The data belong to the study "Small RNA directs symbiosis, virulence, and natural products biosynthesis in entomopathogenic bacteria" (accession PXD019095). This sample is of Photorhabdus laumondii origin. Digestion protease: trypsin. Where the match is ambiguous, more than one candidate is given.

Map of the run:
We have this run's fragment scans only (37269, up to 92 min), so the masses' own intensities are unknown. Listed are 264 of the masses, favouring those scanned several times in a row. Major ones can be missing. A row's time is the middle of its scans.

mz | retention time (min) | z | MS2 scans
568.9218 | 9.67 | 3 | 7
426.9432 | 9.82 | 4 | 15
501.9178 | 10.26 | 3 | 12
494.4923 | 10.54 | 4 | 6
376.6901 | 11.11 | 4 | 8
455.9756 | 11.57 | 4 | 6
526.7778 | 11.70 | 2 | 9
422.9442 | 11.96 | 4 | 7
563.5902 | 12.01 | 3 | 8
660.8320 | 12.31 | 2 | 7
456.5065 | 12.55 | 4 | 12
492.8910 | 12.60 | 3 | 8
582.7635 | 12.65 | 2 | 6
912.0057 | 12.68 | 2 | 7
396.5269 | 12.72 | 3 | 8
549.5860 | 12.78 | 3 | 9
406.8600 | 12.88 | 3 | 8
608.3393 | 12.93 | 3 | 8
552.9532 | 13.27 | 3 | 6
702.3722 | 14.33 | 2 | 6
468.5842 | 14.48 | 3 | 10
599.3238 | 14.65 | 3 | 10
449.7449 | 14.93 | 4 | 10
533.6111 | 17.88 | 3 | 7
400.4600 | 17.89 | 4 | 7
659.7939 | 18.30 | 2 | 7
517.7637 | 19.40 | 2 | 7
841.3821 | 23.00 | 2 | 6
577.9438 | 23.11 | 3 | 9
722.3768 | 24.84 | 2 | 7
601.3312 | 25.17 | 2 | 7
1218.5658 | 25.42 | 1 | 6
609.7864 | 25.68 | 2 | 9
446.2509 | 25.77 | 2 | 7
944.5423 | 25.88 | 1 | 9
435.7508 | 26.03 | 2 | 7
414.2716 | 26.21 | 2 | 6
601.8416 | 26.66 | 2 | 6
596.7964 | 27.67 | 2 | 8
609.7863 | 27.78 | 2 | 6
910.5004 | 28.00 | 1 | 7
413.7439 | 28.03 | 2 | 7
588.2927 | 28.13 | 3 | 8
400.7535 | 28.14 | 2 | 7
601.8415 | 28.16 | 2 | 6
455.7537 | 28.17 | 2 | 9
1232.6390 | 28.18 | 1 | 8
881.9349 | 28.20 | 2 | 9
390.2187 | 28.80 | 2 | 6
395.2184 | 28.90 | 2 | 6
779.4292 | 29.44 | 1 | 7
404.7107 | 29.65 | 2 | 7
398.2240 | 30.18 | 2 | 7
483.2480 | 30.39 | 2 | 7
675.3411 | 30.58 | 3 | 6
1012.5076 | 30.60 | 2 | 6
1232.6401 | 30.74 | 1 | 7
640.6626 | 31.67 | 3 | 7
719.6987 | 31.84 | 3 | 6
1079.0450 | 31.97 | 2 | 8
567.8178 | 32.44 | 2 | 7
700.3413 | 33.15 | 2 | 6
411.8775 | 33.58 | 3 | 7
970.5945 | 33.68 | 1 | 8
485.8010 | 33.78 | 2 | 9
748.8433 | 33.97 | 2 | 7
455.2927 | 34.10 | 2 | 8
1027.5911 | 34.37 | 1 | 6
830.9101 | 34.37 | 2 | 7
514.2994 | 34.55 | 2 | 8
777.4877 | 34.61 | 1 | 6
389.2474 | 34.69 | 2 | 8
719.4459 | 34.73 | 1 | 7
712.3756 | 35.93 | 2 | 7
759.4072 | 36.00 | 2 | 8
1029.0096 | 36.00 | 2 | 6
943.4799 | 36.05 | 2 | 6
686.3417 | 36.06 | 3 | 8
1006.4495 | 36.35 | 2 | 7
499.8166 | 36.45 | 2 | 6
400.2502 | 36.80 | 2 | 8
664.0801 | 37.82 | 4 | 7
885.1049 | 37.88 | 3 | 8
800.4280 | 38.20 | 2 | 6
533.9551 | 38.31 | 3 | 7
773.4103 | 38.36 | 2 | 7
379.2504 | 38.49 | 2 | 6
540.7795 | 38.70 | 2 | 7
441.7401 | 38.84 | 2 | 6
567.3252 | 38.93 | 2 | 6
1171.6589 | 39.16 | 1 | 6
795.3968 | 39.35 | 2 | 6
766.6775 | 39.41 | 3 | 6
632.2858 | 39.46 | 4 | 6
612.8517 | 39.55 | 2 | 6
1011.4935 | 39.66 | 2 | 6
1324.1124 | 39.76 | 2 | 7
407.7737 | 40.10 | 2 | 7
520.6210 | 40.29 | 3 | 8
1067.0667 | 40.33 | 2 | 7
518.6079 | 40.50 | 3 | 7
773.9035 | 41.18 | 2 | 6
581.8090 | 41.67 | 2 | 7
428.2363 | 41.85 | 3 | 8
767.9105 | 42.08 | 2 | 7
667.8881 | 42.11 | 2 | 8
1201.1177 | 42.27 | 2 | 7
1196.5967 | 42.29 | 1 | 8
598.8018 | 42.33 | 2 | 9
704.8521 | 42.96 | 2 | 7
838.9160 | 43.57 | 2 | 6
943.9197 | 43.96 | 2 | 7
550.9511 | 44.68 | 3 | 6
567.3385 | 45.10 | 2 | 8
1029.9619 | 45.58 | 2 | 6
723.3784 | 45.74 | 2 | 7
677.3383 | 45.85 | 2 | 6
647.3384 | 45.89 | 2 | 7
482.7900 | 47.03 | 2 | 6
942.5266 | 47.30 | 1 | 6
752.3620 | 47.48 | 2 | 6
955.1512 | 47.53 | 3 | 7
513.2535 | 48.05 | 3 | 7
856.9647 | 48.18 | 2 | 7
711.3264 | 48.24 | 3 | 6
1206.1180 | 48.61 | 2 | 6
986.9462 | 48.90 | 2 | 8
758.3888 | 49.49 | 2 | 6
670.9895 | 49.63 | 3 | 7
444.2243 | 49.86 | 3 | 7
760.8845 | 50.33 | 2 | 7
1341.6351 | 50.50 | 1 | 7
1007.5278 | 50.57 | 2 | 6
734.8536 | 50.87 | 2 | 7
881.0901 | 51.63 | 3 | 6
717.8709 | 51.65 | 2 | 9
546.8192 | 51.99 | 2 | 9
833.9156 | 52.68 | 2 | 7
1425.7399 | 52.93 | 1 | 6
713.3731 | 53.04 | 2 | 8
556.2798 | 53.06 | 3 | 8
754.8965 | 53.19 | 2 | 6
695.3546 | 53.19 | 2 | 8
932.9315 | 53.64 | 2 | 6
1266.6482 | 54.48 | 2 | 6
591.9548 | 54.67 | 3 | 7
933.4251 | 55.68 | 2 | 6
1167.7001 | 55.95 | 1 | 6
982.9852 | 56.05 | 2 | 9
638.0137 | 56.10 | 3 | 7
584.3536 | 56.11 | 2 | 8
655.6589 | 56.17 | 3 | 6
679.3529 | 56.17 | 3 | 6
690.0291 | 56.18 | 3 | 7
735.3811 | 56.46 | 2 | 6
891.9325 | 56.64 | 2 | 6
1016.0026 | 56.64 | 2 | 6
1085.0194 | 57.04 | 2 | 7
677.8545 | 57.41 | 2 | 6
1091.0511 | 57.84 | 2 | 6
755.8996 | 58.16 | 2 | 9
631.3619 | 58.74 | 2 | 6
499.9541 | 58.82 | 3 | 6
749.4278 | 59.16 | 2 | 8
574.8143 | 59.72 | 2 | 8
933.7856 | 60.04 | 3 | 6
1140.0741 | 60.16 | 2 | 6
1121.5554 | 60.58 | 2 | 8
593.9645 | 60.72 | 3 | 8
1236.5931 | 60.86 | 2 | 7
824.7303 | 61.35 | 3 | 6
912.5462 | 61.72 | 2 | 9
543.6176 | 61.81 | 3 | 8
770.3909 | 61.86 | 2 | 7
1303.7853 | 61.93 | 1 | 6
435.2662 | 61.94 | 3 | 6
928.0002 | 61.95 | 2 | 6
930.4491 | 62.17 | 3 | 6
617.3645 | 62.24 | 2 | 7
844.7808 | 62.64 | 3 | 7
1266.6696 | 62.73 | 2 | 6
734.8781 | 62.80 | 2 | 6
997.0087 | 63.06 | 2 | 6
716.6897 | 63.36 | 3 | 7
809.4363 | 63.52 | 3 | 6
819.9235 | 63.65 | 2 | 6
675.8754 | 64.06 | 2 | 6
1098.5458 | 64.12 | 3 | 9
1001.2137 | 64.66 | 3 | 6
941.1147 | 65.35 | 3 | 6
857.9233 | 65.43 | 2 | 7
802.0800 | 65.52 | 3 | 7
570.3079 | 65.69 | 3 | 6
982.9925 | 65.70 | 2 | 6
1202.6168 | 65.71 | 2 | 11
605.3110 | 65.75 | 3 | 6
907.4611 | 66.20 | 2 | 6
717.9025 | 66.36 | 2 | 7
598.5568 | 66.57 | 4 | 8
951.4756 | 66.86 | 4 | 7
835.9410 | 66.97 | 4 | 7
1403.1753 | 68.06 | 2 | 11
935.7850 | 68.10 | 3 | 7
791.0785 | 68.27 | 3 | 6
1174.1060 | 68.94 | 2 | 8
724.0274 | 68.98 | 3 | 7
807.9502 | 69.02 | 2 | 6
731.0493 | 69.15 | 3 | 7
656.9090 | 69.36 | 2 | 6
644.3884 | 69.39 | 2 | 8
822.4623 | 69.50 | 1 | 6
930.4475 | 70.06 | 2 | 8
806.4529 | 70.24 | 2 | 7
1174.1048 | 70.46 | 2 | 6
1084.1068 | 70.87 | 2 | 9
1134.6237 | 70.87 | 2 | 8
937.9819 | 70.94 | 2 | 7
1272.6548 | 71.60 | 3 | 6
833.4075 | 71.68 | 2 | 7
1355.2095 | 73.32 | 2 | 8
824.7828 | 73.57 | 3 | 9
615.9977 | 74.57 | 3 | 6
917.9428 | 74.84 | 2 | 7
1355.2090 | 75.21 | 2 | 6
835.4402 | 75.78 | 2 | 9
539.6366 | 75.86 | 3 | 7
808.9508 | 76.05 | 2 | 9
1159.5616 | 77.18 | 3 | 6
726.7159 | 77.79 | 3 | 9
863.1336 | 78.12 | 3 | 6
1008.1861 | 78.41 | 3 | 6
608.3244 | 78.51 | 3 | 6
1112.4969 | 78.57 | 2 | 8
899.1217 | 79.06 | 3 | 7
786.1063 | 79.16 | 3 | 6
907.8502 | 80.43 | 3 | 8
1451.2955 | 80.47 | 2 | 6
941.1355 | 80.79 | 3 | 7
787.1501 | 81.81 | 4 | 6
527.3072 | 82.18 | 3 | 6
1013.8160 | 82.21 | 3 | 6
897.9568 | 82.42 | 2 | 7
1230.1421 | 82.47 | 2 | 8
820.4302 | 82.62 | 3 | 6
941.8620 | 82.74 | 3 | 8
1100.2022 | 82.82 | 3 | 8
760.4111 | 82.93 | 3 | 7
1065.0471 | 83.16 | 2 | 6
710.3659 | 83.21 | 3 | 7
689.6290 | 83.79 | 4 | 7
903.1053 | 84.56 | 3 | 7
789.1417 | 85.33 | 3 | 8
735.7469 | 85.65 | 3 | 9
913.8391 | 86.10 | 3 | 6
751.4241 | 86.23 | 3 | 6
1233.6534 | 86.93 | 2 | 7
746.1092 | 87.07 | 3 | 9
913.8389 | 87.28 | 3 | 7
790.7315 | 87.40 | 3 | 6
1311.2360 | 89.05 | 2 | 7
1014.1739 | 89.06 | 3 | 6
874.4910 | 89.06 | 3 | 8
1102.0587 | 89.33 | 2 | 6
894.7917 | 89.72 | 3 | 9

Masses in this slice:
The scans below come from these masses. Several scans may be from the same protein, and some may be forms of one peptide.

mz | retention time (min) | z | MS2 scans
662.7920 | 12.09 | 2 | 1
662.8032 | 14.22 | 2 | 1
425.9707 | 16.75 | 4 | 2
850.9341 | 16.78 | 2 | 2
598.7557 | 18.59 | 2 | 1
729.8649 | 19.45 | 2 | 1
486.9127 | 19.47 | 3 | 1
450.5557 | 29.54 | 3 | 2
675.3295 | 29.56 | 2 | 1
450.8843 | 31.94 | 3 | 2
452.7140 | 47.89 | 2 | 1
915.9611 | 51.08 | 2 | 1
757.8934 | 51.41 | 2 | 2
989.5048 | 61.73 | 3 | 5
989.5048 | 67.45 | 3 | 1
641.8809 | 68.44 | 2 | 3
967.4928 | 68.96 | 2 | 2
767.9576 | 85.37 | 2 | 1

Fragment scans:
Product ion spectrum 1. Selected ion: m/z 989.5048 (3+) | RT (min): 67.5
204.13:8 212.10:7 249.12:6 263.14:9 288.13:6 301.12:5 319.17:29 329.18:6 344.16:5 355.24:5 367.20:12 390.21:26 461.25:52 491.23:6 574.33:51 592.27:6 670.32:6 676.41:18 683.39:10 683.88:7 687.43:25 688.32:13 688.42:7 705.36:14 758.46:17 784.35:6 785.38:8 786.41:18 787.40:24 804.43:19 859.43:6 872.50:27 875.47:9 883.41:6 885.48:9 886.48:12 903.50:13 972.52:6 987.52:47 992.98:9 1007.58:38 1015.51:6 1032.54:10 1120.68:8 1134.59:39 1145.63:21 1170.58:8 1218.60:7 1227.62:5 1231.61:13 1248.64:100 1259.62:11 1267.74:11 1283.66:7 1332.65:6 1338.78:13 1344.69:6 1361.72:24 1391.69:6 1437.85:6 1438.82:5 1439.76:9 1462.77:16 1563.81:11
Labelled peaks:
- 249.12: b2
- 288.13: b3-H2O
- 301.12: int(DNA)
- 319.17: y3
- 329.18: int(NTL)
- 344.16: int(TGAN)
- 390.21: y4
- 461.25: y5
- 491.23: b5
- 574.33: y6
- 592.27: b6
- 705.36: b7
- 758.46: y8
- 786.41: b8-H2O
- 787.40: b8-NH3
- 804.43: b8
- 872.50: y9
- 885.48: b9-H2O
- 886.48: b9-NH3
- 903.50: b9
- 987.52: y10
- 1015.51: b10-NH3
- 1032.54: b10
- 1134.59: y11
- 1218.60: b12
- 1231.61: y12-NH3
- 1248.64: y12
- 1332.65: b14
- 1344.69: y13-NH3
- 1361.72: y13
- 1462.77: y14
- 1563.81: y15
Candidate: FTGANTLVVEGEGGATTINFDNAIIAAGSR
Certainty: 90%

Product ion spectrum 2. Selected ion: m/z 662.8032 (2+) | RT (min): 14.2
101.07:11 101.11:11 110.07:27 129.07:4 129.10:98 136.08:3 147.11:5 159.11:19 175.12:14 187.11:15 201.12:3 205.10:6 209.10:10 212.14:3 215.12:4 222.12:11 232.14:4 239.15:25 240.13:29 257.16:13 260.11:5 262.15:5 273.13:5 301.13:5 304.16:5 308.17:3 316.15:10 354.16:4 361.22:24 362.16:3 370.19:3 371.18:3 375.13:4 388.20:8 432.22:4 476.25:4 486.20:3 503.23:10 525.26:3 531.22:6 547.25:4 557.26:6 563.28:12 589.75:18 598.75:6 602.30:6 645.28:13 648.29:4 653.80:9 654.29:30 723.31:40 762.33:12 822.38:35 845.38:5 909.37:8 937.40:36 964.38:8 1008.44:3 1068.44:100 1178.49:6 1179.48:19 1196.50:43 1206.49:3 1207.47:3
Labelled peaks:
- 101.07: Imm-Q
- 101.11: a1
- 175.12: y1
- 239.15: b2-H2O
- 240.13: b2-NH3
- 257.16: b2
- 260.11: int(QM)
- 262.15: y2
- 273.13: y5-H2O++
- 361.22: y3
- 362.16: y6++
- 370.19: b3-H2O
- 371.18: b3-NH3
- 375.13: int(QMD)
- 388.20: b3
- 476.25: y4
- 486.20: b4-NH3
- 503.23: b4
- 563.28: y5
- 589.75: y10-H2O++
- 598.75: y10++
- 602.30: b5
- 653.80: prec-H2O++
- 654.29: prec-NH3++
- 723.31: y6
- 762.33: b6
- 822.38: y7
- 937.40: y8
- 964.38: b8
- 1068.44: y9
- 1178.49: y10-H2O
- 1179.48: y10-NH3
- 1196.50: y10
Candidate: KQMDVC(+57.02)SDVSR
Certainty: 99%
Looks chimeric with: SVEVM(+15.99)NTDAEGR, charge 2, m/z 662.29; its peaks: b2 187.11, y2 232.14, b3 316.15, y4 432.22, y5 547.25, y6 648.29, y8 909.37, y9 1008.44

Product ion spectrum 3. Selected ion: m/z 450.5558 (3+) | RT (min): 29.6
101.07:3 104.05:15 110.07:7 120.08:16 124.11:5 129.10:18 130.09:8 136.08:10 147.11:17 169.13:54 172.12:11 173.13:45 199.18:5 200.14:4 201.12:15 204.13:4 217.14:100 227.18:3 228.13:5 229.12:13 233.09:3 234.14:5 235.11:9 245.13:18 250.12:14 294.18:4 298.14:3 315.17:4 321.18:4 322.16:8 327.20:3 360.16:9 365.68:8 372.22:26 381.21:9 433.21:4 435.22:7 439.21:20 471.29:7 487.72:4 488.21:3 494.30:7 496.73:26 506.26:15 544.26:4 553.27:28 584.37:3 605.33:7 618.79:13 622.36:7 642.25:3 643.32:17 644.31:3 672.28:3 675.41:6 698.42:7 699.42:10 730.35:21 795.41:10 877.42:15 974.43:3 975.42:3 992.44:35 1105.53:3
Labelled peaks:
- 104.05: Imm-M
- 110.07: Imm-H
- 120.08: Imm-F
- 129.10: y1-H2O
- 130.09: y1-NH3
- 147.11: y1
- 217.14: a2
- 229.12: int(ID)
- 234.14: y2
- 235.11: int(FS)
- 245.13: b2
- 321.18: y3
- 322.16: y6++
- 360.16: int(MID)
- 365.68: y7++
- 435.22: y4
- 439.21: y8++
- 487.72: y9-H2O++
- 488.21: y9-NH3++
- 496.73: y9++
- 506.26: y5
- 544.26: y10-H2O++
- 553.27: y10++
- 618.79: y11++
- 643.32: y6
- 644.31: y6 isotope
- 730.35: y7
- 877.42: y8
- 974.43: y9-H2O
- 975.42: y9-NH3
- 992.44: y9
- 1105.53: y10
Candidate: IMIDFSHANSSK
Certainty: 99%
Looks chimeric with: SLNLVPAGK, charge 2, m/z 449.77; its peaks: b2 201.12, y2 204.13, b3 315.17, y4 372.22, y5 471.29, y6 584.37, y7 698.42

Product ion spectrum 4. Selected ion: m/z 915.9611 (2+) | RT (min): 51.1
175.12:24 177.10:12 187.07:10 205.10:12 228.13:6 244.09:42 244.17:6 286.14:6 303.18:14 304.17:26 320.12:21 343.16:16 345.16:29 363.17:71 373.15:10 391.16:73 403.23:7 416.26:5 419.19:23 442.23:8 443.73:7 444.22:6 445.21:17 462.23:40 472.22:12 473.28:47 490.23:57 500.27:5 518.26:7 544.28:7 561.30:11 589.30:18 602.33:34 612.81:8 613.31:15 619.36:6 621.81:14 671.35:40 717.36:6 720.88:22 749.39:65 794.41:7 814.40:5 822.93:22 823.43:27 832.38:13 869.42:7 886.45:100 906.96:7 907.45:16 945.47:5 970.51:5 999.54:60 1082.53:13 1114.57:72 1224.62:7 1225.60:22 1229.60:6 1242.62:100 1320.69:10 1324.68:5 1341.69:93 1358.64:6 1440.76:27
Labelled peaks: none made
Candidate: unassigned

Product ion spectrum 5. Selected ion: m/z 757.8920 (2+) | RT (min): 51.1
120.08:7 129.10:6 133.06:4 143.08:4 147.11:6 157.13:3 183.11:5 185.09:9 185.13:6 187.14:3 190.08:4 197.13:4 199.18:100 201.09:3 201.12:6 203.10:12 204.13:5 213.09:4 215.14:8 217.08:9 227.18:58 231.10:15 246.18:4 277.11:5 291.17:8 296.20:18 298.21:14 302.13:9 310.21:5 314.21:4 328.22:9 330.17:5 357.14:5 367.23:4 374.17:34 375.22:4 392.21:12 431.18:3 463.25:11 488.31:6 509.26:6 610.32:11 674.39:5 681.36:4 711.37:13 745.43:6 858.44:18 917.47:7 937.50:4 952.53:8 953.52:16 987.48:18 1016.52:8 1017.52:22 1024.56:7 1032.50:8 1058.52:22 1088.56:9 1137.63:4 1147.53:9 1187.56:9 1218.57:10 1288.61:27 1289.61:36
Labelled peaks:
- 120.08: Imm-F
- 129.10: y1-H2O
- 147.11: y1
- 187.14: int(LT-CO)
- 197.13: int(LT-H2O)
- 199.18: a2
- 201.09: int(EA)
- 203.10: int(TE-CO)
- 204.13: y2
- 213.09: int(TE-H2O)
- 215.14: int(LT)
- 227.18: b2
- 231.10: int(TE)
- 277.11: int(EF)
- 291.17: y3
- 302.13: int(TEA)
- 310.21: b3-H2O
- 328.22: b3
- 392.21: y4
- 431.18: int(TEAE)
- 463.25: y5
- 610.32: y6
- 711.37: y7
- 858.44: y8
- 987.48: y9
- 1058.52: y10
- 1187.56: y11
- 1288.61: y12
- 1289.61: y12 isotope
Candidate: LLTEAEFTFATSGK
Certainty: 99%

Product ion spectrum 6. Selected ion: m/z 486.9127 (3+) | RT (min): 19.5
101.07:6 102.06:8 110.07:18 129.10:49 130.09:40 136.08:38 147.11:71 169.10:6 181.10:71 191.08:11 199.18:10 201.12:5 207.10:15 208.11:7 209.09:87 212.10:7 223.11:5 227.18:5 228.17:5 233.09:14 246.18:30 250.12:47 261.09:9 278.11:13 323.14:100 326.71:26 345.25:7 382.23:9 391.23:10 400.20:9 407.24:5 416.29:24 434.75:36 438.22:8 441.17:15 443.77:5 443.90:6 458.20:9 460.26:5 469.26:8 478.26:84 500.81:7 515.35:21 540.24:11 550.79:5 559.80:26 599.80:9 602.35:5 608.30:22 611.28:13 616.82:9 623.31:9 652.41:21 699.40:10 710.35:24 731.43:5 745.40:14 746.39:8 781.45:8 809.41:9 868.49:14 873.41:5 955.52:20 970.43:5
Labelled peaks:
- 102.06: a1
- 110.07: Imm-H
- 129.10: y1-H2O
- 130.09: y1-NH3
- 136.08: Imm-Y
- 147.11: y1
- 209.09: b2-H2O
- 212.10: int(PN)
- 228.17: y2-H2O
- 246.18: y2
- 250.12: int(NY-CO)
- 278.11: int(NY)
- 323.14: b3-H2O
- 326.71: y6++
- 345.25: y3
- 382.23: y7-H2O++
- 391.23: y7++
- 407.24: int(HVAV)
- 416.29: y4
- 434.75: y8++
- 441.17: int(SSEH)
- 443.90: y12+++
- 469.26: y9-H2O++
- 478.26: y9++
- 515.35: y5
- 550.79: y10-H2O++
- 559.80: y10++
- 608.30: y11-NH3++
- 616.82: y11++
- 652.41: y6
- 781.45: y7
- 868.49: y8
- 955.52: y9
Candidate: EPNYSSEHVAVVK
Certainty: 99%

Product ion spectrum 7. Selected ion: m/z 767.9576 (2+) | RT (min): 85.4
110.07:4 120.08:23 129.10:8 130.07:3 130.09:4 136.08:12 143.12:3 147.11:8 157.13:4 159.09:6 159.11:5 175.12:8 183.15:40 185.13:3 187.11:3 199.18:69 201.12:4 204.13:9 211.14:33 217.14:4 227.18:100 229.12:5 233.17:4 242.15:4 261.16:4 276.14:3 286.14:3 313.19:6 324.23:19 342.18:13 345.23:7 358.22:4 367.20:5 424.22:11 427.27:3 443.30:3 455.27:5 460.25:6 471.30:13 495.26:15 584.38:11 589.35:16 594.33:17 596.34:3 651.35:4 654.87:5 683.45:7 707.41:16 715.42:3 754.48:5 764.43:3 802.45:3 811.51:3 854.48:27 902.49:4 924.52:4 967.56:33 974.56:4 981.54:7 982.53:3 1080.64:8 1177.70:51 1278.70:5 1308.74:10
Labelled peaks:
- 120.08: Imm-F
- 129.10: y1-H2O
- 130.09: y1-NH3
- 136.08: Imm-Y
- 147.11: y1
- 183.15: int(PI-CO)
- 187.11: y2-NH3
- 199.18: a2
- 204.13: y2
- 211.14: int(PI)
- 227.18: b2
- 233.17: int(LF-CO)
- 261.16: int(LF)
- 324.23: int(PIL)
- 342.18: int(LMP)
- 358.22: b3
- 367.20: y3
- 424.22: y4
- 427.27: a4
- 455.27: b4
- 471.30: int(PILF)
- 495.26: y5
- 584.38: int(PILFI)
- 589.35: y11++
- 594.33: y6
- 654.87: y12++
- 683.45: int(PILFIV)
- 707.41: y7
- 854.48: y8
- 967.56: y9
- 1080.64: y10
- 1177.70: y11
- 1308.74: y12
Candidate: ILMPILFIVAGYGK
Certainty: 99%

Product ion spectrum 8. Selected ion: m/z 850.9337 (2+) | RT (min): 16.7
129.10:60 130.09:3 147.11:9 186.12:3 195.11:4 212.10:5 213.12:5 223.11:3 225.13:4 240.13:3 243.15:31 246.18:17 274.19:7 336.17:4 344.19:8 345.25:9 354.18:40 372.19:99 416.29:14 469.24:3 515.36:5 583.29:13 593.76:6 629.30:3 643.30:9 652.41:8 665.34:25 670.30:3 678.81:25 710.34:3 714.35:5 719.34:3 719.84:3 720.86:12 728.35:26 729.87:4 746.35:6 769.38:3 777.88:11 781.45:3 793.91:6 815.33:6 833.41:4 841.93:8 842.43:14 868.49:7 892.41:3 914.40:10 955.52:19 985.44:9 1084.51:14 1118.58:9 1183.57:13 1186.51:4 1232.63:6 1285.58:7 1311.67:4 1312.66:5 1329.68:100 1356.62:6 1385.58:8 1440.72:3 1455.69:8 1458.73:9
Against scan 6, this peptide measures about 242.14 Da heavier. The peaks in common include scan 6's y2, y3, y4, y5, y6, y7, y8 and y9.
Labelled peaks:
- 129.10: y1-H2O
- 130.09: y1-NH3
- 147.11: y1
- 186.12: int(GK)
- 212.10: int(PN)
- 225.13: b3-H2O
- 243.15: b3
- 246.18: y2
- 344.19: a4
- 345.25: y3
- 354.18: b4-H2O
- 372.19: b4
- 416.29: y4
- 469.24: b5
- 515.36: y5
- 593.76: b11++
- 643.30: b12++
- 652.41: y6
- 665.34: y12++
- 670.30: b13-NH3++
- 678.81: b13++
- 719.34: b14-H2O++
- 719.84: b14-NH3++
- 720.86: y13-H2O++
- 728.35: b14++
- 729.87: y13++
- 746.35: b7
- 777.88: b15++
- 781.45: y7
- 793.91: y14++
- 841.93: prec-H2O++
- 842.43: prec-NH3++
- 868.49: y8
- 955.52: y9
- 1118.58: y10
- 1186.51: b11
- 1232.63: y11
- 1285.58: b12
- 1311.67: y12-H2O
- 1312.66: y12-NH3
- 1329.68: y12
- 1356.62: b13
- 1440.72: y13-H2O
- 1455.69: b14
- 1458.73: y13
Candidate: GGKEPNYSSEHVAVVK
Certainty: 99%

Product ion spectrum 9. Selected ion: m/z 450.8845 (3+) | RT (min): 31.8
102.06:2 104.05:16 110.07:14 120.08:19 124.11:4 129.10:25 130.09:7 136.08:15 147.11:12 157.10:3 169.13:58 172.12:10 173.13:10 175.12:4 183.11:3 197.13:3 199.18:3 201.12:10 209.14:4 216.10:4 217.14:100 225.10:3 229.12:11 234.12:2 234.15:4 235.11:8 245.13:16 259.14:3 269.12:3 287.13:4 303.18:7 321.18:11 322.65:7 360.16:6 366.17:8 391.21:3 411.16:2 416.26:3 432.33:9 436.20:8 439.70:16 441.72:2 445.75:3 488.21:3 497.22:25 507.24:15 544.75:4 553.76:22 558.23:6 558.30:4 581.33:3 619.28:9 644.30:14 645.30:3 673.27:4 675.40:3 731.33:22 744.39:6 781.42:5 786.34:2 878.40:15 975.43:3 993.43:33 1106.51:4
Relative to scan 3, this peptide measures about 0.99 Da heavier. The peaks in common include scan 3's b2, y1, y2 and y3. Moved by the same mass, divided by the ion's charge: scan 3's y4 to 436.20, y5 to 507.24, y6 to 644.30, y6++ to 322.65, y7 to 731.33.
Labelled peaks:
- 104.05: Imm-M
- 110.07: Imm-H
- 120.08: Imm-F
- 129.10: y1-H2O
- 130.09: y1-NH3
- 147.11: y1
- 201.12: int(ID-CO)
- 217.14: a2
- 225.10: int(SH)
- 229.12: int(ID)
- 234.15: y2
- 235.11: int(FS)
- 245.13: b2
- 321.18: y3
- 322.65: y6++
- 360.16: int(MID)
- 366.17: y7++
- 411.16: int(SHAN(+0.98))
- 436.20: y4
- 439.70: y8++
- 488.21: y9-H2O++
- 497.22: y9++
- 507.24: y5
- 544.75: y10-H2O++
- 553.76: y10++
- 619.28: y11++
- 644.30: y6
- 645.30: y6 isotope
- 731.33: y7
- 878.40: y8
- 975.43: y9-H2O
- 993.43: y9
- 1106.51: y10
Candidate: IMIDFSHAN(+0.98)SSK
Certainty: 99%

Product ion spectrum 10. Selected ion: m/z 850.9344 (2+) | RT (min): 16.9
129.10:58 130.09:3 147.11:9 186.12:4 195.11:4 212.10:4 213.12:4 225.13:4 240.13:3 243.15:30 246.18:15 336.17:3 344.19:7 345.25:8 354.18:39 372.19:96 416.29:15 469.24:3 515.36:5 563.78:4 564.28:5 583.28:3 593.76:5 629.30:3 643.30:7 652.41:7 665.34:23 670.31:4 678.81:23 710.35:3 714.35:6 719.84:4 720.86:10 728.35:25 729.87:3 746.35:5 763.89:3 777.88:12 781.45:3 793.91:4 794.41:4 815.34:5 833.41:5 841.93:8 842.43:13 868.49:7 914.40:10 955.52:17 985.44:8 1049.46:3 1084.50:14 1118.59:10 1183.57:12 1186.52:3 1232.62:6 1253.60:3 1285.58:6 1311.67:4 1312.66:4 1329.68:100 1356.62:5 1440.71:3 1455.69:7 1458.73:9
Same precursor as scan 8 and at about the same time. The peaks in common include scan 8's y9, y10, y11, y12, y12++, y13, y13++ and y14++.
Labelled peaks:
- 129.10: y1-H2O
- 130.09: y1-NH3
- 147.11: y1
- 186.12: int(GK)
- 212.10: int(PN)
- 225.13: b3-H2O
- 243.15: b3
- 246.18: y2
- 344.19: a4
- 345.25: y3
- 354.18: b4-H2O
- 372.19: b4
- 416.29: y4
- 469.24: b5
- 515.36: y5
- 583.28: b6
- 593.76: b11++
- 643.30: b12++
- 652.41: y6
- 665.34: y12++
- 678.81: b13++
- 719.84: b14-NH3++
- 720.86: y13-H2O++
- 728.35: b14++
- 729.87: y13++
- 746.35: b7
- 777.88: b15++
- 781.45: y7
- 793.91: y14++
- 794.41: y14++ isotope
- 841.93: prec-H2O++
- 842.43: prec-NH3++
- 868.49: y8
- 955.52: y9
- 1049.46: b10
- 1118.59: y10
- 1186.52: b11
- 1232.62: y11
- 1285.58: b12
- 1311.67: y12-H2O
- 1312.66: y12-NH3
- 1329.68: y12
- 1356.62: b13
- 1440.71: y13-H2O
- 1455.69: b14
- 1458.73: y13
Candidate: GGKEPNYSSEHVAVVK
Certainty: 99%

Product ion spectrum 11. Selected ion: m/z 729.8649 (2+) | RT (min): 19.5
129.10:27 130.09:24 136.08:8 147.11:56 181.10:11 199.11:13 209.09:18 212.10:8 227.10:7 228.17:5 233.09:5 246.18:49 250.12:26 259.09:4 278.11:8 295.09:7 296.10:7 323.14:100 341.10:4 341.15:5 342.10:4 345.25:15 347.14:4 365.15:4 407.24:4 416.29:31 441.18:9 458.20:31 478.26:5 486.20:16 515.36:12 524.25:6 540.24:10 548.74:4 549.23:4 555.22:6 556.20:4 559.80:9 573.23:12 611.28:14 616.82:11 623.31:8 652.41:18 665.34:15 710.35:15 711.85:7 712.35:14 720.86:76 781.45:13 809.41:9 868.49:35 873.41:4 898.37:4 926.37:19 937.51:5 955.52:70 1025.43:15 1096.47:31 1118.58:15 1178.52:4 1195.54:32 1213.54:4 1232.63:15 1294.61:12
Same neutral mass as scan 6, at another charge and at about the same time. Recurring here: scan 6's y5, y6, y7, y8, y9, y9++, y10++ and y11++.
Labelled peaks:
- 129.10: y1-H2O
- 130.09: y1-NH3
- 136.08: Imm-Y
- 147.11: y1
- 199.11: a2
- 209.09: b2-H2O
- 212.10: int(PN)
- 227.10: b2
- 228.17: y2-H2O
- 246.18: y2
- 250.12: int(NY-CO)
- 278.11: int(NY)
- 323.14: b3-H2O
- 341.15: b3
- 345.25: y3
- 347.14: int(NYS-H2O)
- 365.15: int(NYS)
- 407.24: int(HVAV)
- 416.29: y4
- 441.18: int(SSEH)
- 478.26: y9++
- 486.20: b4-H2O
- 515.36: y5
- 548.74: b10-H2O++
- 549.23: b10-NH3++
- 559.80: y10++
- 573.23: b5-H2O
- 616.82: y11++
- 652.41: y6
- 665.34: y12++
- 720.86: prec-H2O++
- 781.45: y7
- 868.49: y8
- 926.37: b8-H2O
- 937.51: y9-H2O
- 955.52: y9
- 1025.43: b9-H2O
- 1096.47: b10-H2O
- 1118.58: y10
- 1195.54: b11-H2O
- 1213.54: b11
- 1232.63: y11
- 1294.61: b12-H2O
Candidate: EPNYSSEHVAVVK
Certainty: 99%

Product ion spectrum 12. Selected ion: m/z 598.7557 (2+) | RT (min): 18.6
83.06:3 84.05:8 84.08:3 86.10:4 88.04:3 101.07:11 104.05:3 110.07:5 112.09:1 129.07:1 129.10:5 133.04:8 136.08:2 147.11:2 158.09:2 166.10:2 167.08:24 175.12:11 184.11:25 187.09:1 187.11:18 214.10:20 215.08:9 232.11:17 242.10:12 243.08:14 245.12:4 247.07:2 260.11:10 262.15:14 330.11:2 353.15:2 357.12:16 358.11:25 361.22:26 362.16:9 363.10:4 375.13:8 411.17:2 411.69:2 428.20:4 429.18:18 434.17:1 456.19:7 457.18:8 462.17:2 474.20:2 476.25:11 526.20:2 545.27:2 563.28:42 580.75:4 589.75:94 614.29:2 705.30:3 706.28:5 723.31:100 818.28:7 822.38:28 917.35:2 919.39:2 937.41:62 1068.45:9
Relative to scan 2, this peptide measures about 128.09 Da lighter. Recurring here: that scan's y3, y4, y5, y6, y6++, y7, y8 and y9. Shifted by that mass: scan 2's b3 to 260.11 (b2 here), b4 to 375.13 (b3 here), b5 to 474.20 (b4 here).
Labelled peaks:
- 84.05: Imm-Q-NH3
- 88.04: Imm-D
- 101.07: a1
- 104.05: Imm-M
- 112.09: Imm-R-NH3
- 133.04: Imm-C(cam)
- 158.09: y1-NH3
- 175.12: y1
- 187.11: int(VS)
- 232.11: a2
- 242.10: b2-H2O
- 243.08: b2-NH3
- 245.12: y2-NH3
- 247.07: int(MD)
- 260.11: b2
- 262.15: y2
- 353.15: y6-H2O++
- 357.12: b3-H2O
- 358.11: b3-NH3
- 361.22: y3
- 362.16: y6++
- 363.10: int(C(+57.02)SD)
- 375.13: b3
- 411.69: y7++
- 456.19: b4-H2O
- 457.18: b4-NH3
- 462.17: int(DVC(+57.02)S)
- 474.20: b4
- 476.25: y4
- 545.27: y5-H2O
- 563.28: y5
- 589.75: prec-H2O++
- 705.30: y6-H2O
- 706.28: y6-NH3
- 723.31: y6
- 818.28: b7-H2O
- 822.38: y7
- 917.35: b8-H2O
- 919.39: y8-H2O
- 937.41: y8
- 1068.45: y9
Candidate: QMDVC(+57.02)SDVSR
Certainty: 99%

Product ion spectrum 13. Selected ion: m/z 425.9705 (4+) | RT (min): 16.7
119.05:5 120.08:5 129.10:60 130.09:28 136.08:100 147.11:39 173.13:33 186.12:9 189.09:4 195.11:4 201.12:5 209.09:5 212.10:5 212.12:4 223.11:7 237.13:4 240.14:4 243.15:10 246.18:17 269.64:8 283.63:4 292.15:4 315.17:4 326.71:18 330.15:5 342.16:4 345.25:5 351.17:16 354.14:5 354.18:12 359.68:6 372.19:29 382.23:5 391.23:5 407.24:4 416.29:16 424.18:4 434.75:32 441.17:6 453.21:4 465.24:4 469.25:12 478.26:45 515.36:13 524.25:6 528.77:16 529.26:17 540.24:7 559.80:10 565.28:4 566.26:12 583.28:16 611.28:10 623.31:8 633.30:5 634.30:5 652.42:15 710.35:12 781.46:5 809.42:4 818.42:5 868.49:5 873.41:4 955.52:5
Same neutral mass as scan 8, in a different charge state and at about the same time. Recurring here: that scan's y2, y3, y4, y5, y6, y7, y8 and y9.
Labelled peaks:
- 129.10: y1-H2O
- 130.09: y1-NH3
- 136.08: Imm-Y
- 147.11: y1
- 173.13: y3++
- 186.12: int(GK)
- 212.10: int(PN)
- 237.13: int(HV)
- 243.15: b3
- 246.18: y2
- 283.63: b6-NH3++
- 292.15: b6++
- 315.17: int(GKE)
- 326.71: y6++
- 345.25: y3
- 354.14: int(SEH)
- 354.18: b4-H2O
- 372.19: b4
- 382.23: y7-H2O++
- 391.23: y7++
- 407.24: int(HVAV)
- 416.29: y4
- 434.75: y8++
- 441.17: int(SSEH)
- 453.21: int(SEHV)
- 469.25: int(KEPN)
- 478.26: y9++
- 515.36: y5
- 559.80: y10++
- 565.28: b6-H2O
- 566.26: b6-NH3
- 583.28: b6
- 652.42: y6
- 781.46: y7
- 868.49: y8
- 955.52: y9
Candidate: GGKEPNYSSEHVAVVK
Certainty: 99%

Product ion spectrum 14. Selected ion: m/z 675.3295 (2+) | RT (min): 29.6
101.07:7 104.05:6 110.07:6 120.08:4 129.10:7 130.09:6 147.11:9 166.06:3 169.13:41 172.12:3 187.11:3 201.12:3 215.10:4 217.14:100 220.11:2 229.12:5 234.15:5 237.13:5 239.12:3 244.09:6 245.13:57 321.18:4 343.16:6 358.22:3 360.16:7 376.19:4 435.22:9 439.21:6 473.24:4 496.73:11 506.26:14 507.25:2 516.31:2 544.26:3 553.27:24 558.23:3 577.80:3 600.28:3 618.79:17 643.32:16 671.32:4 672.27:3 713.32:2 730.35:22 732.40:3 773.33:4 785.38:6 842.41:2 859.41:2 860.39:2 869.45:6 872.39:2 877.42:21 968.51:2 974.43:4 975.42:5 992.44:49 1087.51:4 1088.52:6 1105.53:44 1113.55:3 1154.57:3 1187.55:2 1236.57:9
The same neutral mass as scan 3, in a different charge state and at about the same time. Shared peaks include scan 3's y7, y8, y8++, y9, y9++, y10, y10++ and y11++.
Labelled peaks:
- 104.05: Imm-M
- 110.07: Imm-H
- 120.08: Imm-F
- 129.10: y1-H2O
- 130.09: y1-NH3
- 147.11: y1
- 201.12: int(ID-CO)
- 217.14: a2
- 229.12: int(ID)
- 234.15: y2
- 245.13: b2
- 321.18: y3
- 358.22: b3
- 360.16: int(MID)
- 376.19: int(IDF)
- 435.22: y4
- 439.21: y8++
- 473.24: b4
- 496.73: y9++
- 506.26: y5
- 507.25: y5 isotope
- 544.26: y10-H2O++
- 553.27: y10++
- 618.79: y11++
- 643.32: y6
- 713.32: y7-NH3
- 730.35: y7
- 859.41: y8-H2O
- 860.39: y8-NH3
- 877.42: y8
- 974.43: y9-H2O
- 975.42: y9-NH3
- 992.44: y9
- 1105.53: y10
- 1236.57: y11
Candidate: IMIDFSHANSSK
Certainty: 99%
Looks chimeric with: VDQLSNDVNAVHTDVQAAK, charge 3, m/z 675.34; its peaks: b2 215.10, b3 343.16, y5 516.31, y7 732.40, y8 869.45, y9 968.51

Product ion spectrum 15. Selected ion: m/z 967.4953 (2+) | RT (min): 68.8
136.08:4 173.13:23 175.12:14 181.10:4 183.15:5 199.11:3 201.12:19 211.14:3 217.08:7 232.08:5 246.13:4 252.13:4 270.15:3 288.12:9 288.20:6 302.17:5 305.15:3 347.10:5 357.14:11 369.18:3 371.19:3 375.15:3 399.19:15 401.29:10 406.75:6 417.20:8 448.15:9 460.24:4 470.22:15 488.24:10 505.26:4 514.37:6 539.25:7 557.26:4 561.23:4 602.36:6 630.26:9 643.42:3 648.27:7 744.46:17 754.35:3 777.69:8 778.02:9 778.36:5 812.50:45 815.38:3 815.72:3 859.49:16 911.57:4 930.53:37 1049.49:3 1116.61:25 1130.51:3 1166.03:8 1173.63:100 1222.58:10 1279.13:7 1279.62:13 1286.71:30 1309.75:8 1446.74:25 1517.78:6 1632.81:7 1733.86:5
Labelled peaks:
- 173.13: a2
- 175.12: y1
- 201.12: b2
- 217.08: int(TD)
- 232.08: int(AC(+57.02))
- 288.12: int(TDA)
- 288.20: y2
- 302.17: b3
- 347.10: int(DAC(+57.02))
- 399.19: b4-H2O
- 401.29: y3
- 417.20: b4
- 448.15: int(TDAC(+57.02))
- 460.24: a5
- 470.22: b5-H2O
- 488.24: b5
- 514.37: y4
- 630.26: b6-H2O
- 643.42: y5
- 648.27: b6
- 744.46: y6
- 859.49: y7
- 930.53: y8
- 1116.61: y9
- 1173.63: y10
- 1286.71: y11
- 1446.74: y12
- 1517.78: y13
- 1632.81: y14
- 1733.86: y15
Candidate: SITDAC(+57.02)IGWADTEILLR
Certainty: 90%
Looks chimeric with: FGEDLFHTKPLEEEAESHYALIPTAEVPITNLVR, charge 4, m/z 967.25; its peaks: y5 602.36, y7 812.50, y8 911.57, y12 1309.75

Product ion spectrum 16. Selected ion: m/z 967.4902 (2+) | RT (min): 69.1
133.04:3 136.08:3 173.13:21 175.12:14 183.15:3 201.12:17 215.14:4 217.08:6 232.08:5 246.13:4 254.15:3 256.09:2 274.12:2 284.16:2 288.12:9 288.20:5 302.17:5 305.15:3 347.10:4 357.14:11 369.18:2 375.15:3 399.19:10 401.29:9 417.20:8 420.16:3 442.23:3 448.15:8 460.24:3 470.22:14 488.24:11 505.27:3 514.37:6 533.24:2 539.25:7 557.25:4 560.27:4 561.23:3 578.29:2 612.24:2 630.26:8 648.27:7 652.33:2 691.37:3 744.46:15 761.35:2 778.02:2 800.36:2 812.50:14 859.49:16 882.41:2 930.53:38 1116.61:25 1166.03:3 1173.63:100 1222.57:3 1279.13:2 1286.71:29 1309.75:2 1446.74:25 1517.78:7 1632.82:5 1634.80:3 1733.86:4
Same precursor as scan 15 and at about the same time. Recurring here: that scan's y8, y9, y10, y11, y12, y13, y14 and y15.
Labelled peaks:
- 133.04: Imm-C(cam)
- 173.13: a2
- 175.12: y1
- 201.12: b2
- 215.14: int(IT)
- 217.08: int(TD)
- 232.08: int(AC(+57.02))
- 246.13: int(C(+57.02)I-CO)
- 274.12: int(C(+57.02)I)
- 284.16: b3-H2O
- 288.12: int(TDA)
- 288.20: y2
- 302.17: b3
- 347.10: int(DAC(+57.02))
- 399.19: b4-H2O
- 401.29: y3
- 417.20: b4
- 448.15: int(TDAC(+57.02))
- 460.24: a5
- 470.22: b5-H2O
- 488.24: b5
- 514.37: y4
- 630.26: b6-H2O
- 648.27: b6
- 744.46: y6
- 761.35: b7
- 800.36: b8-H2O
- 859.49: y7
- 930.53: y8
- 1116.61: y9
- 1173.63: y10
- 1286.71: y11
- 1446.74: y12
- 1517.78: y13
- 1632.82: y14
- 1733.86: y15
Candidate: SITDAC(+57.02)IGWADTEILLR
Certainty: 99%

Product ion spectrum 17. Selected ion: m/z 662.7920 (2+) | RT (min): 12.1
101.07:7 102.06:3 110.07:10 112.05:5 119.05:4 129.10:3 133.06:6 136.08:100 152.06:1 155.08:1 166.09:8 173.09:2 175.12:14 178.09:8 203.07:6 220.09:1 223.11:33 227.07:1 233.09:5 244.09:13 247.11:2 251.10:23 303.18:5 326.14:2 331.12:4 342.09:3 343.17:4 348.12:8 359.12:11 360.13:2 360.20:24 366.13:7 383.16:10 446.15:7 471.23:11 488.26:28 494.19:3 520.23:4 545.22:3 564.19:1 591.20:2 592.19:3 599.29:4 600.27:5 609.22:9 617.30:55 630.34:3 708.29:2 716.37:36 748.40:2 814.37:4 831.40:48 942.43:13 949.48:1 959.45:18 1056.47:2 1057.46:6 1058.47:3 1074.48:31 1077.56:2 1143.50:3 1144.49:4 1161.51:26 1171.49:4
Labelled peaks:
- 101.07: Imm-Q
- 102.06: Imm-E
- 136.08: Imm-Y
- 175.12: y1
- 203.07: int(SD)
- 223.11: a2
- 233.09: b2-H2O
- 244.09: int(DQ)
- 251.10: b2
- 303.18: y2
- 331.12: int(SDQ)
- 343.17: y3-NH3
- 348.12: b3-H2O
- 359.12: int(DQD)
- 360.13: int(DQD) isotope
- 360.20: y3
- 366.13: b3
- 446.15: int(SDQD)
- 471.23: y4-NH3
- 488.26: y4
- 494.19: b4
- 591.20: b5-H2O
- 592.19: b5-NH3
- 599.29: y5-H2O
- 600.27: y5-NH3
- 609.22: b5
- 617.30: y5
- 708.29: b6
- 716.37: y6
- 814.37: y7-NH3
- 831.40: y7
- 942.43: y8-NH3
- 959.45: y8
- 1056.47: y9-H2O
- 1057.46: y9-NH3
- 1058.47: y9-NH3 isotope
- 1074.48: y9
- 1143.50: y10-H2O
- 1144.49: y10-NH3
- 1161.51: y10
Candidate: YSDQDVEQGQR
Certainty: 99%

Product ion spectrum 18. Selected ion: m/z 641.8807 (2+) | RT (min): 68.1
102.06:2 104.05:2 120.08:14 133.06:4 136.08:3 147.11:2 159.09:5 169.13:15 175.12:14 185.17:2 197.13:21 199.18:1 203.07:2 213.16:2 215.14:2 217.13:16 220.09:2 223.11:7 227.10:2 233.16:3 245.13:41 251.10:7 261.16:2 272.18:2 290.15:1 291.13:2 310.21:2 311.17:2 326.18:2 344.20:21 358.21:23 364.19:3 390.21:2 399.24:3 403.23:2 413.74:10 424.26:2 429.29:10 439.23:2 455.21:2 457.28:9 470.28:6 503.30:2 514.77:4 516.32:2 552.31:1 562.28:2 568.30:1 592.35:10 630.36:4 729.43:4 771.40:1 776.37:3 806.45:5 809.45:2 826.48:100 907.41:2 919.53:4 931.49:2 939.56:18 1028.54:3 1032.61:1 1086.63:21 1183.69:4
Labelled peaks:
- 120.08: Imm-F
- 169.13: a2
- 175.12: y1
- 197.13: b2
- 217.13: int(PF-CO)
- 233.16: int(FL-CO)
- 245.13: int(PF)
- 261.16: int(FL)
- 290.15: y2
- 310.21: int(LPV)
- 311.17: int(PVN)
- 344.20: b3
- 358.21: int(PFL)
- 403.23: y3
- 413.74: y7++
- 424.26: int(LPVN)
- 429.29: a4
- 457.28: b4
- 470.28: y8++
- 516.32: y4
- 592.35: y10++
- 630.36: y5
- 729.43: y6
- 809.45: y7-NH3
- 826.48: y7
- 939.56: y8
- 1086.63: y9
- 1183.69: y10
Candidate: VPFLPVNLIDR
Certainty: 99%
Looks chimeric with: SYIIGMLSSLAK, charge 2, m/z 641.86; its peaks: y1 147.11, b2 251.10, b3 364.19, y8 806.45, y9 919.53, y10 1032.61

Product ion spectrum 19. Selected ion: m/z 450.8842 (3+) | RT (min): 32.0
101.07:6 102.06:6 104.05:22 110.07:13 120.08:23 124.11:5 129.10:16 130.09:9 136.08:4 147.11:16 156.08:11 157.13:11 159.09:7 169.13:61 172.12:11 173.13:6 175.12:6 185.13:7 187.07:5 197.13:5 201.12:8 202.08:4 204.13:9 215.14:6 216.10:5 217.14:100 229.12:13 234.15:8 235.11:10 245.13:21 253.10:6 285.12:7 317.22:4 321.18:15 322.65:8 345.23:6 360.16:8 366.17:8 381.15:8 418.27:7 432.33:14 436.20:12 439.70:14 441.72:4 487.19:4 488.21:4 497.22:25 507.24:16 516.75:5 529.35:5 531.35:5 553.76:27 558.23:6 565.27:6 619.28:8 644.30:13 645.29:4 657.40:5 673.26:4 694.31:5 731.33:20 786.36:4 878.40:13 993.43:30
The same precursor as scan 9 and at about the same time. Recurring here: scan 9's y7, y7++, y8, y8++, y9, y9++, y10++ and y11++.
Labelled peaks:
- 104.05: Imm-M
- 110.07: Imm-H
- 120.08: Imm-F
- 129.10: y1-H2O
- 130.09: y1-NH3
- 147.11: y1
- 187.07: int(AN(+0.98))
- 201.12: int(ID-CO)
- 217.14: a2
- 229.12: int(ID)
- 234.15: y2
- 235.11: int(FS)
- 245.13: b2
- 321.18: y3
- 322.65: y6++
- 360.16: int(MID)
- 366.17: y7++
- 436.20: y4
- 439.70: y8++
- 487.19: int(DFSH)
- 488.21: y9-H2O++
- 497.22: y9++
- 507.24: y5
- 553.76: y10++
- 619.28: y11++
- 644.30: y6
- 731.33: y7
- 878.40: y8
- 993.43: y9
Candidate: IMIDFSHAN(+0.98)SSK
Certainty: 99%

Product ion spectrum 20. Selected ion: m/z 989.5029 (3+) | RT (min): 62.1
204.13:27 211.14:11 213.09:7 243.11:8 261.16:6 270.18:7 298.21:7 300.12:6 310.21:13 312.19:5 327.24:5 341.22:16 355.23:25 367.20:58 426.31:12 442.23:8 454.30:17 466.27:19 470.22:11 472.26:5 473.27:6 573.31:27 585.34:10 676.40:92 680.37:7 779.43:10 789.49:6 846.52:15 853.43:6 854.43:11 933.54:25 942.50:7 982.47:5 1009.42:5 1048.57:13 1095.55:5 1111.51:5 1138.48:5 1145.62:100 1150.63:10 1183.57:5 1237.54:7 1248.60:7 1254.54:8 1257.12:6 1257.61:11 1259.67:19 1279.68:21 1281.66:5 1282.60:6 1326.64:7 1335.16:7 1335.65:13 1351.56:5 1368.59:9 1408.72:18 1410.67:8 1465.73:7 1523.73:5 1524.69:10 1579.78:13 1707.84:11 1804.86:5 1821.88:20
Labelled peaks:
- 204.13: y2
- 211.14: int(LP)
- 213.09: int(PD)
- 243.11: int(NQ)
- 270.18: int(IGV)
- 298.21: b3
- 300.12: int(PDS)
- 310.21: int(PLV)
- 327.24: a4
- 355.23: b4
- 367.20: y3
- 426.31: a5
- 454.30: b5
- 466.27: y4
- 470.22: int(PDSGL)
- 473.27: int(PLVY)
- 573.31: y11++
- 585.34: b6
- 676.40: y6
- 789.49: y7
- 846.52: y8
- 854.43: b16++
- 933.54: y9
- 1048.57: y10
- 1145.62: y11
- 1150.63: b11
- 1248.60: y23-NH3++
- 1259.67: y12
- 1279.68: b12
- 1326.64: y25-NH3++
- 1408.72: b13
- 1465.73: b14
- 1579.78: b15
- 1707.84: b16
- 1804.86: b17-NH3
- 1821.88: b17
Candidate: AIIGVMVESHLEEGNQNPDSGLPLVYGK
Certainty: 99%

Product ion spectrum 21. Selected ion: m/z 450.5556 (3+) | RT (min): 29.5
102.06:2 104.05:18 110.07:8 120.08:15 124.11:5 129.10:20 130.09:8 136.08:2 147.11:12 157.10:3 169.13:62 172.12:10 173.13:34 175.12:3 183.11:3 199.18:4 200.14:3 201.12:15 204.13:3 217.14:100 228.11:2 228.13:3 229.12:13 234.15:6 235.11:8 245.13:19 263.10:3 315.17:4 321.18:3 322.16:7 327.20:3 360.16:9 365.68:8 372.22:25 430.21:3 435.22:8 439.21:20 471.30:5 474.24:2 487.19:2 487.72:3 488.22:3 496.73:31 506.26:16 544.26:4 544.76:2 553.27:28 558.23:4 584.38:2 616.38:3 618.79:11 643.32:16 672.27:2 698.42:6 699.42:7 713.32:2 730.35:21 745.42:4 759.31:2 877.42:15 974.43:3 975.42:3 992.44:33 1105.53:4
The same neutral mass as scan 14, at another charge and at about the same time. Recurring here: that scan's y7, y8, y8++, y9, y9++, y10, y10++ and y11++.
Labelled peaks:
- 104.05: Imm-M
- 110.07: Imm-H
- 120.08: Imm-F
- 129.10: y1-H2O
- 130.09: y1-NH3
- 147.11: y1
- 217.14: a2
- 229.12: int(ID)
- 234.15: y2
- 235.11: int(FS)
- 245.13: b2
- 263.10: int(DF)
- 321.18: y3
- 322.16: y6++
- 360.16: int(MID)
- 365.68: y7++
- 430.21: y8-H2O++
- 435.22: y4
- 439.21: y8++
- 487.19: int(DFSH)
- 487.72: y9-H2O++
- 488.22: y9-NH3++
- 496.73: y9++
- 506.26: y5
- 544.26: y10-H2O++
- 544.76: y10-NH3++
- 553.27: y10++
- 618.79: y11++
- 643.32: y6
- 713.32: y7-NH3
- 730.35: y7
- 877.42: y8
- 974.43: y9-H2O
- 975.42: y9-NH3
- 992.44: y9
- 1105.53: y10
Candidate: IMIDFSHANSSK
Certainty: 99%
Looks chimeric with: SLNLVPAGK, charge 2, m/z 449.77; its peaks: b2 201.12, y2 204.13, b3 315.17, y4 372.22, y5 471.30, y6 584.38, y7 698.42

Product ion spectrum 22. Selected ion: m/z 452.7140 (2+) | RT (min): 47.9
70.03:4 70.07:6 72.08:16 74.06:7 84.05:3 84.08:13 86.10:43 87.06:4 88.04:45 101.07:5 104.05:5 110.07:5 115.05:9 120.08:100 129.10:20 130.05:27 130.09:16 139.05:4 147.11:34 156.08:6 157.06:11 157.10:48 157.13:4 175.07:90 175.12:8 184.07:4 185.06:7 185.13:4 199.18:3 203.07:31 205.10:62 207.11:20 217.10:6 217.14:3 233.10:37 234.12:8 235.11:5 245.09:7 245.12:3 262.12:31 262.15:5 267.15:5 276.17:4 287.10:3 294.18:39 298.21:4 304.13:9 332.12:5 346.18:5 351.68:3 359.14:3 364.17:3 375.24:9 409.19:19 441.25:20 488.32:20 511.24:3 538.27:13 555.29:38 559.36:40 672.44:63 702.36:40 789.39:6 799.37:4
Labelled peaks:
- 84.08: Imm-K-NH3
- 87.06: Imm-N
- 88.04: a1
- 120.08: Imm-F
- 129.10: y1-H2O
- 130.09: y1-NH3
- 147.11: y1
- 175.07: a2
- 185.06: b2-H2O
- 203.07: b2
- 207.11: int(SF-CO)
- 217.10: int(SF-H2O)
- 234.12: int(FN-CO)
- 235.11: int(SF)
- 262.12: int(FN)
- 276.17: y2-H2O
- 294.18: y2
- 332.12: b3-H2O
- 351.68: y5++
- 409.19: int(FNF)
- 441.25: y3
- 538.27: y4-NH3
- 555.29: y4
- 702.36: y5
- 789.39: y6
Candidate: DSFNFFK
Certainty: 99%

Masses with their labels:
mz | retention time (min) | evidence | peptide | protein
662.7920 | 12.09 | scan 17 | YSDQDVEQGQR | dld
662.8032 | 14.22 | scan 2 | KQMDVC(+57.02)SDVSR | aroG
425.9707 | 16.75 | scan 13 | GGKEPNYSSEHVAVVK | aroG
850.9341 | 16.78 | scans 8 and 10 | GGKEPNYSSEHVAVVK | aroG
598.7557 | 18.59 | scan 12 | QMDVC(+57.02)SDVSR | aroG
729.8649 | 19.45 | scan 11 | EPNYSSEHVAVVK | aroG
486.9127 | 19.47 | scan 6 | EPNYSSEHVAVVK | aroG
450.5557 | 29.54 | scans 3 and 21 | IMIDFSHANSSK | aroG
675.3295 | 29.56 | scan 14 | IMIDFSHANSSK | aroG
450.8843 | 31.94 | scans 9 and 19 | IMIDFSHAN(+0.98)SSK | aroG
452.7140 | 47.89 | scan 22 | DSFNFFK | plu2479
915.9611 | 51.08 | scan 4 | not assigned | -
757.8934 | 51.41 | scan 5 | LLTEAEFTFATSGK | plu2479
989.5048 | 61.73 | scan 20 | AIIGVMVESHLEEGNQNPDSGLPLVYGK | aroG
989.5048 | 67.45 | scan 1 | FTGANTLVVEGEGGATTINFDNAIIAAGSR | -
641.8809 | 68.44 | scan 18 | VPFLPVNLIDR | dld
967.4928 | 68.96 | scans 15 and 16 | SITDAC(+57.02)IGWADTEILLR | aroG
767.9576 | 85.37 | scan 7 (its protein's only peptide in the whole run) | ILMPILFIVAGYGK | DoxX family membrane protein (A0A6L9JHZ7) (rests on one peptide)

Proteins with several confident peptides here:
- Scans 2, 3, 6, 8, 9, 10, 11, 12, 13, 14, 15, 16, 19, 20 and 21: 7 peptides of Phospho-2-dehydro-3-deoxyheptonate aldolase (aroG, A0A6L9JM44). These scans cover residues 235-250, 262-273, 277-287 and 295-339 of its 350 residues.
- Scans 5 and 22: 2 peptides of UPF0259 membrane protein plu2479 (plu2479, Q7N475). These scans cover residues 11-17 and 50-63 of its 256 residues.
- Scans 17 and 18: 2 peptides of Quinone-dependent D-lactate dehydrogenase (dld, A0A6L9JEE8). These scans cover residues 211-221 and 354-364 of its 571 residues.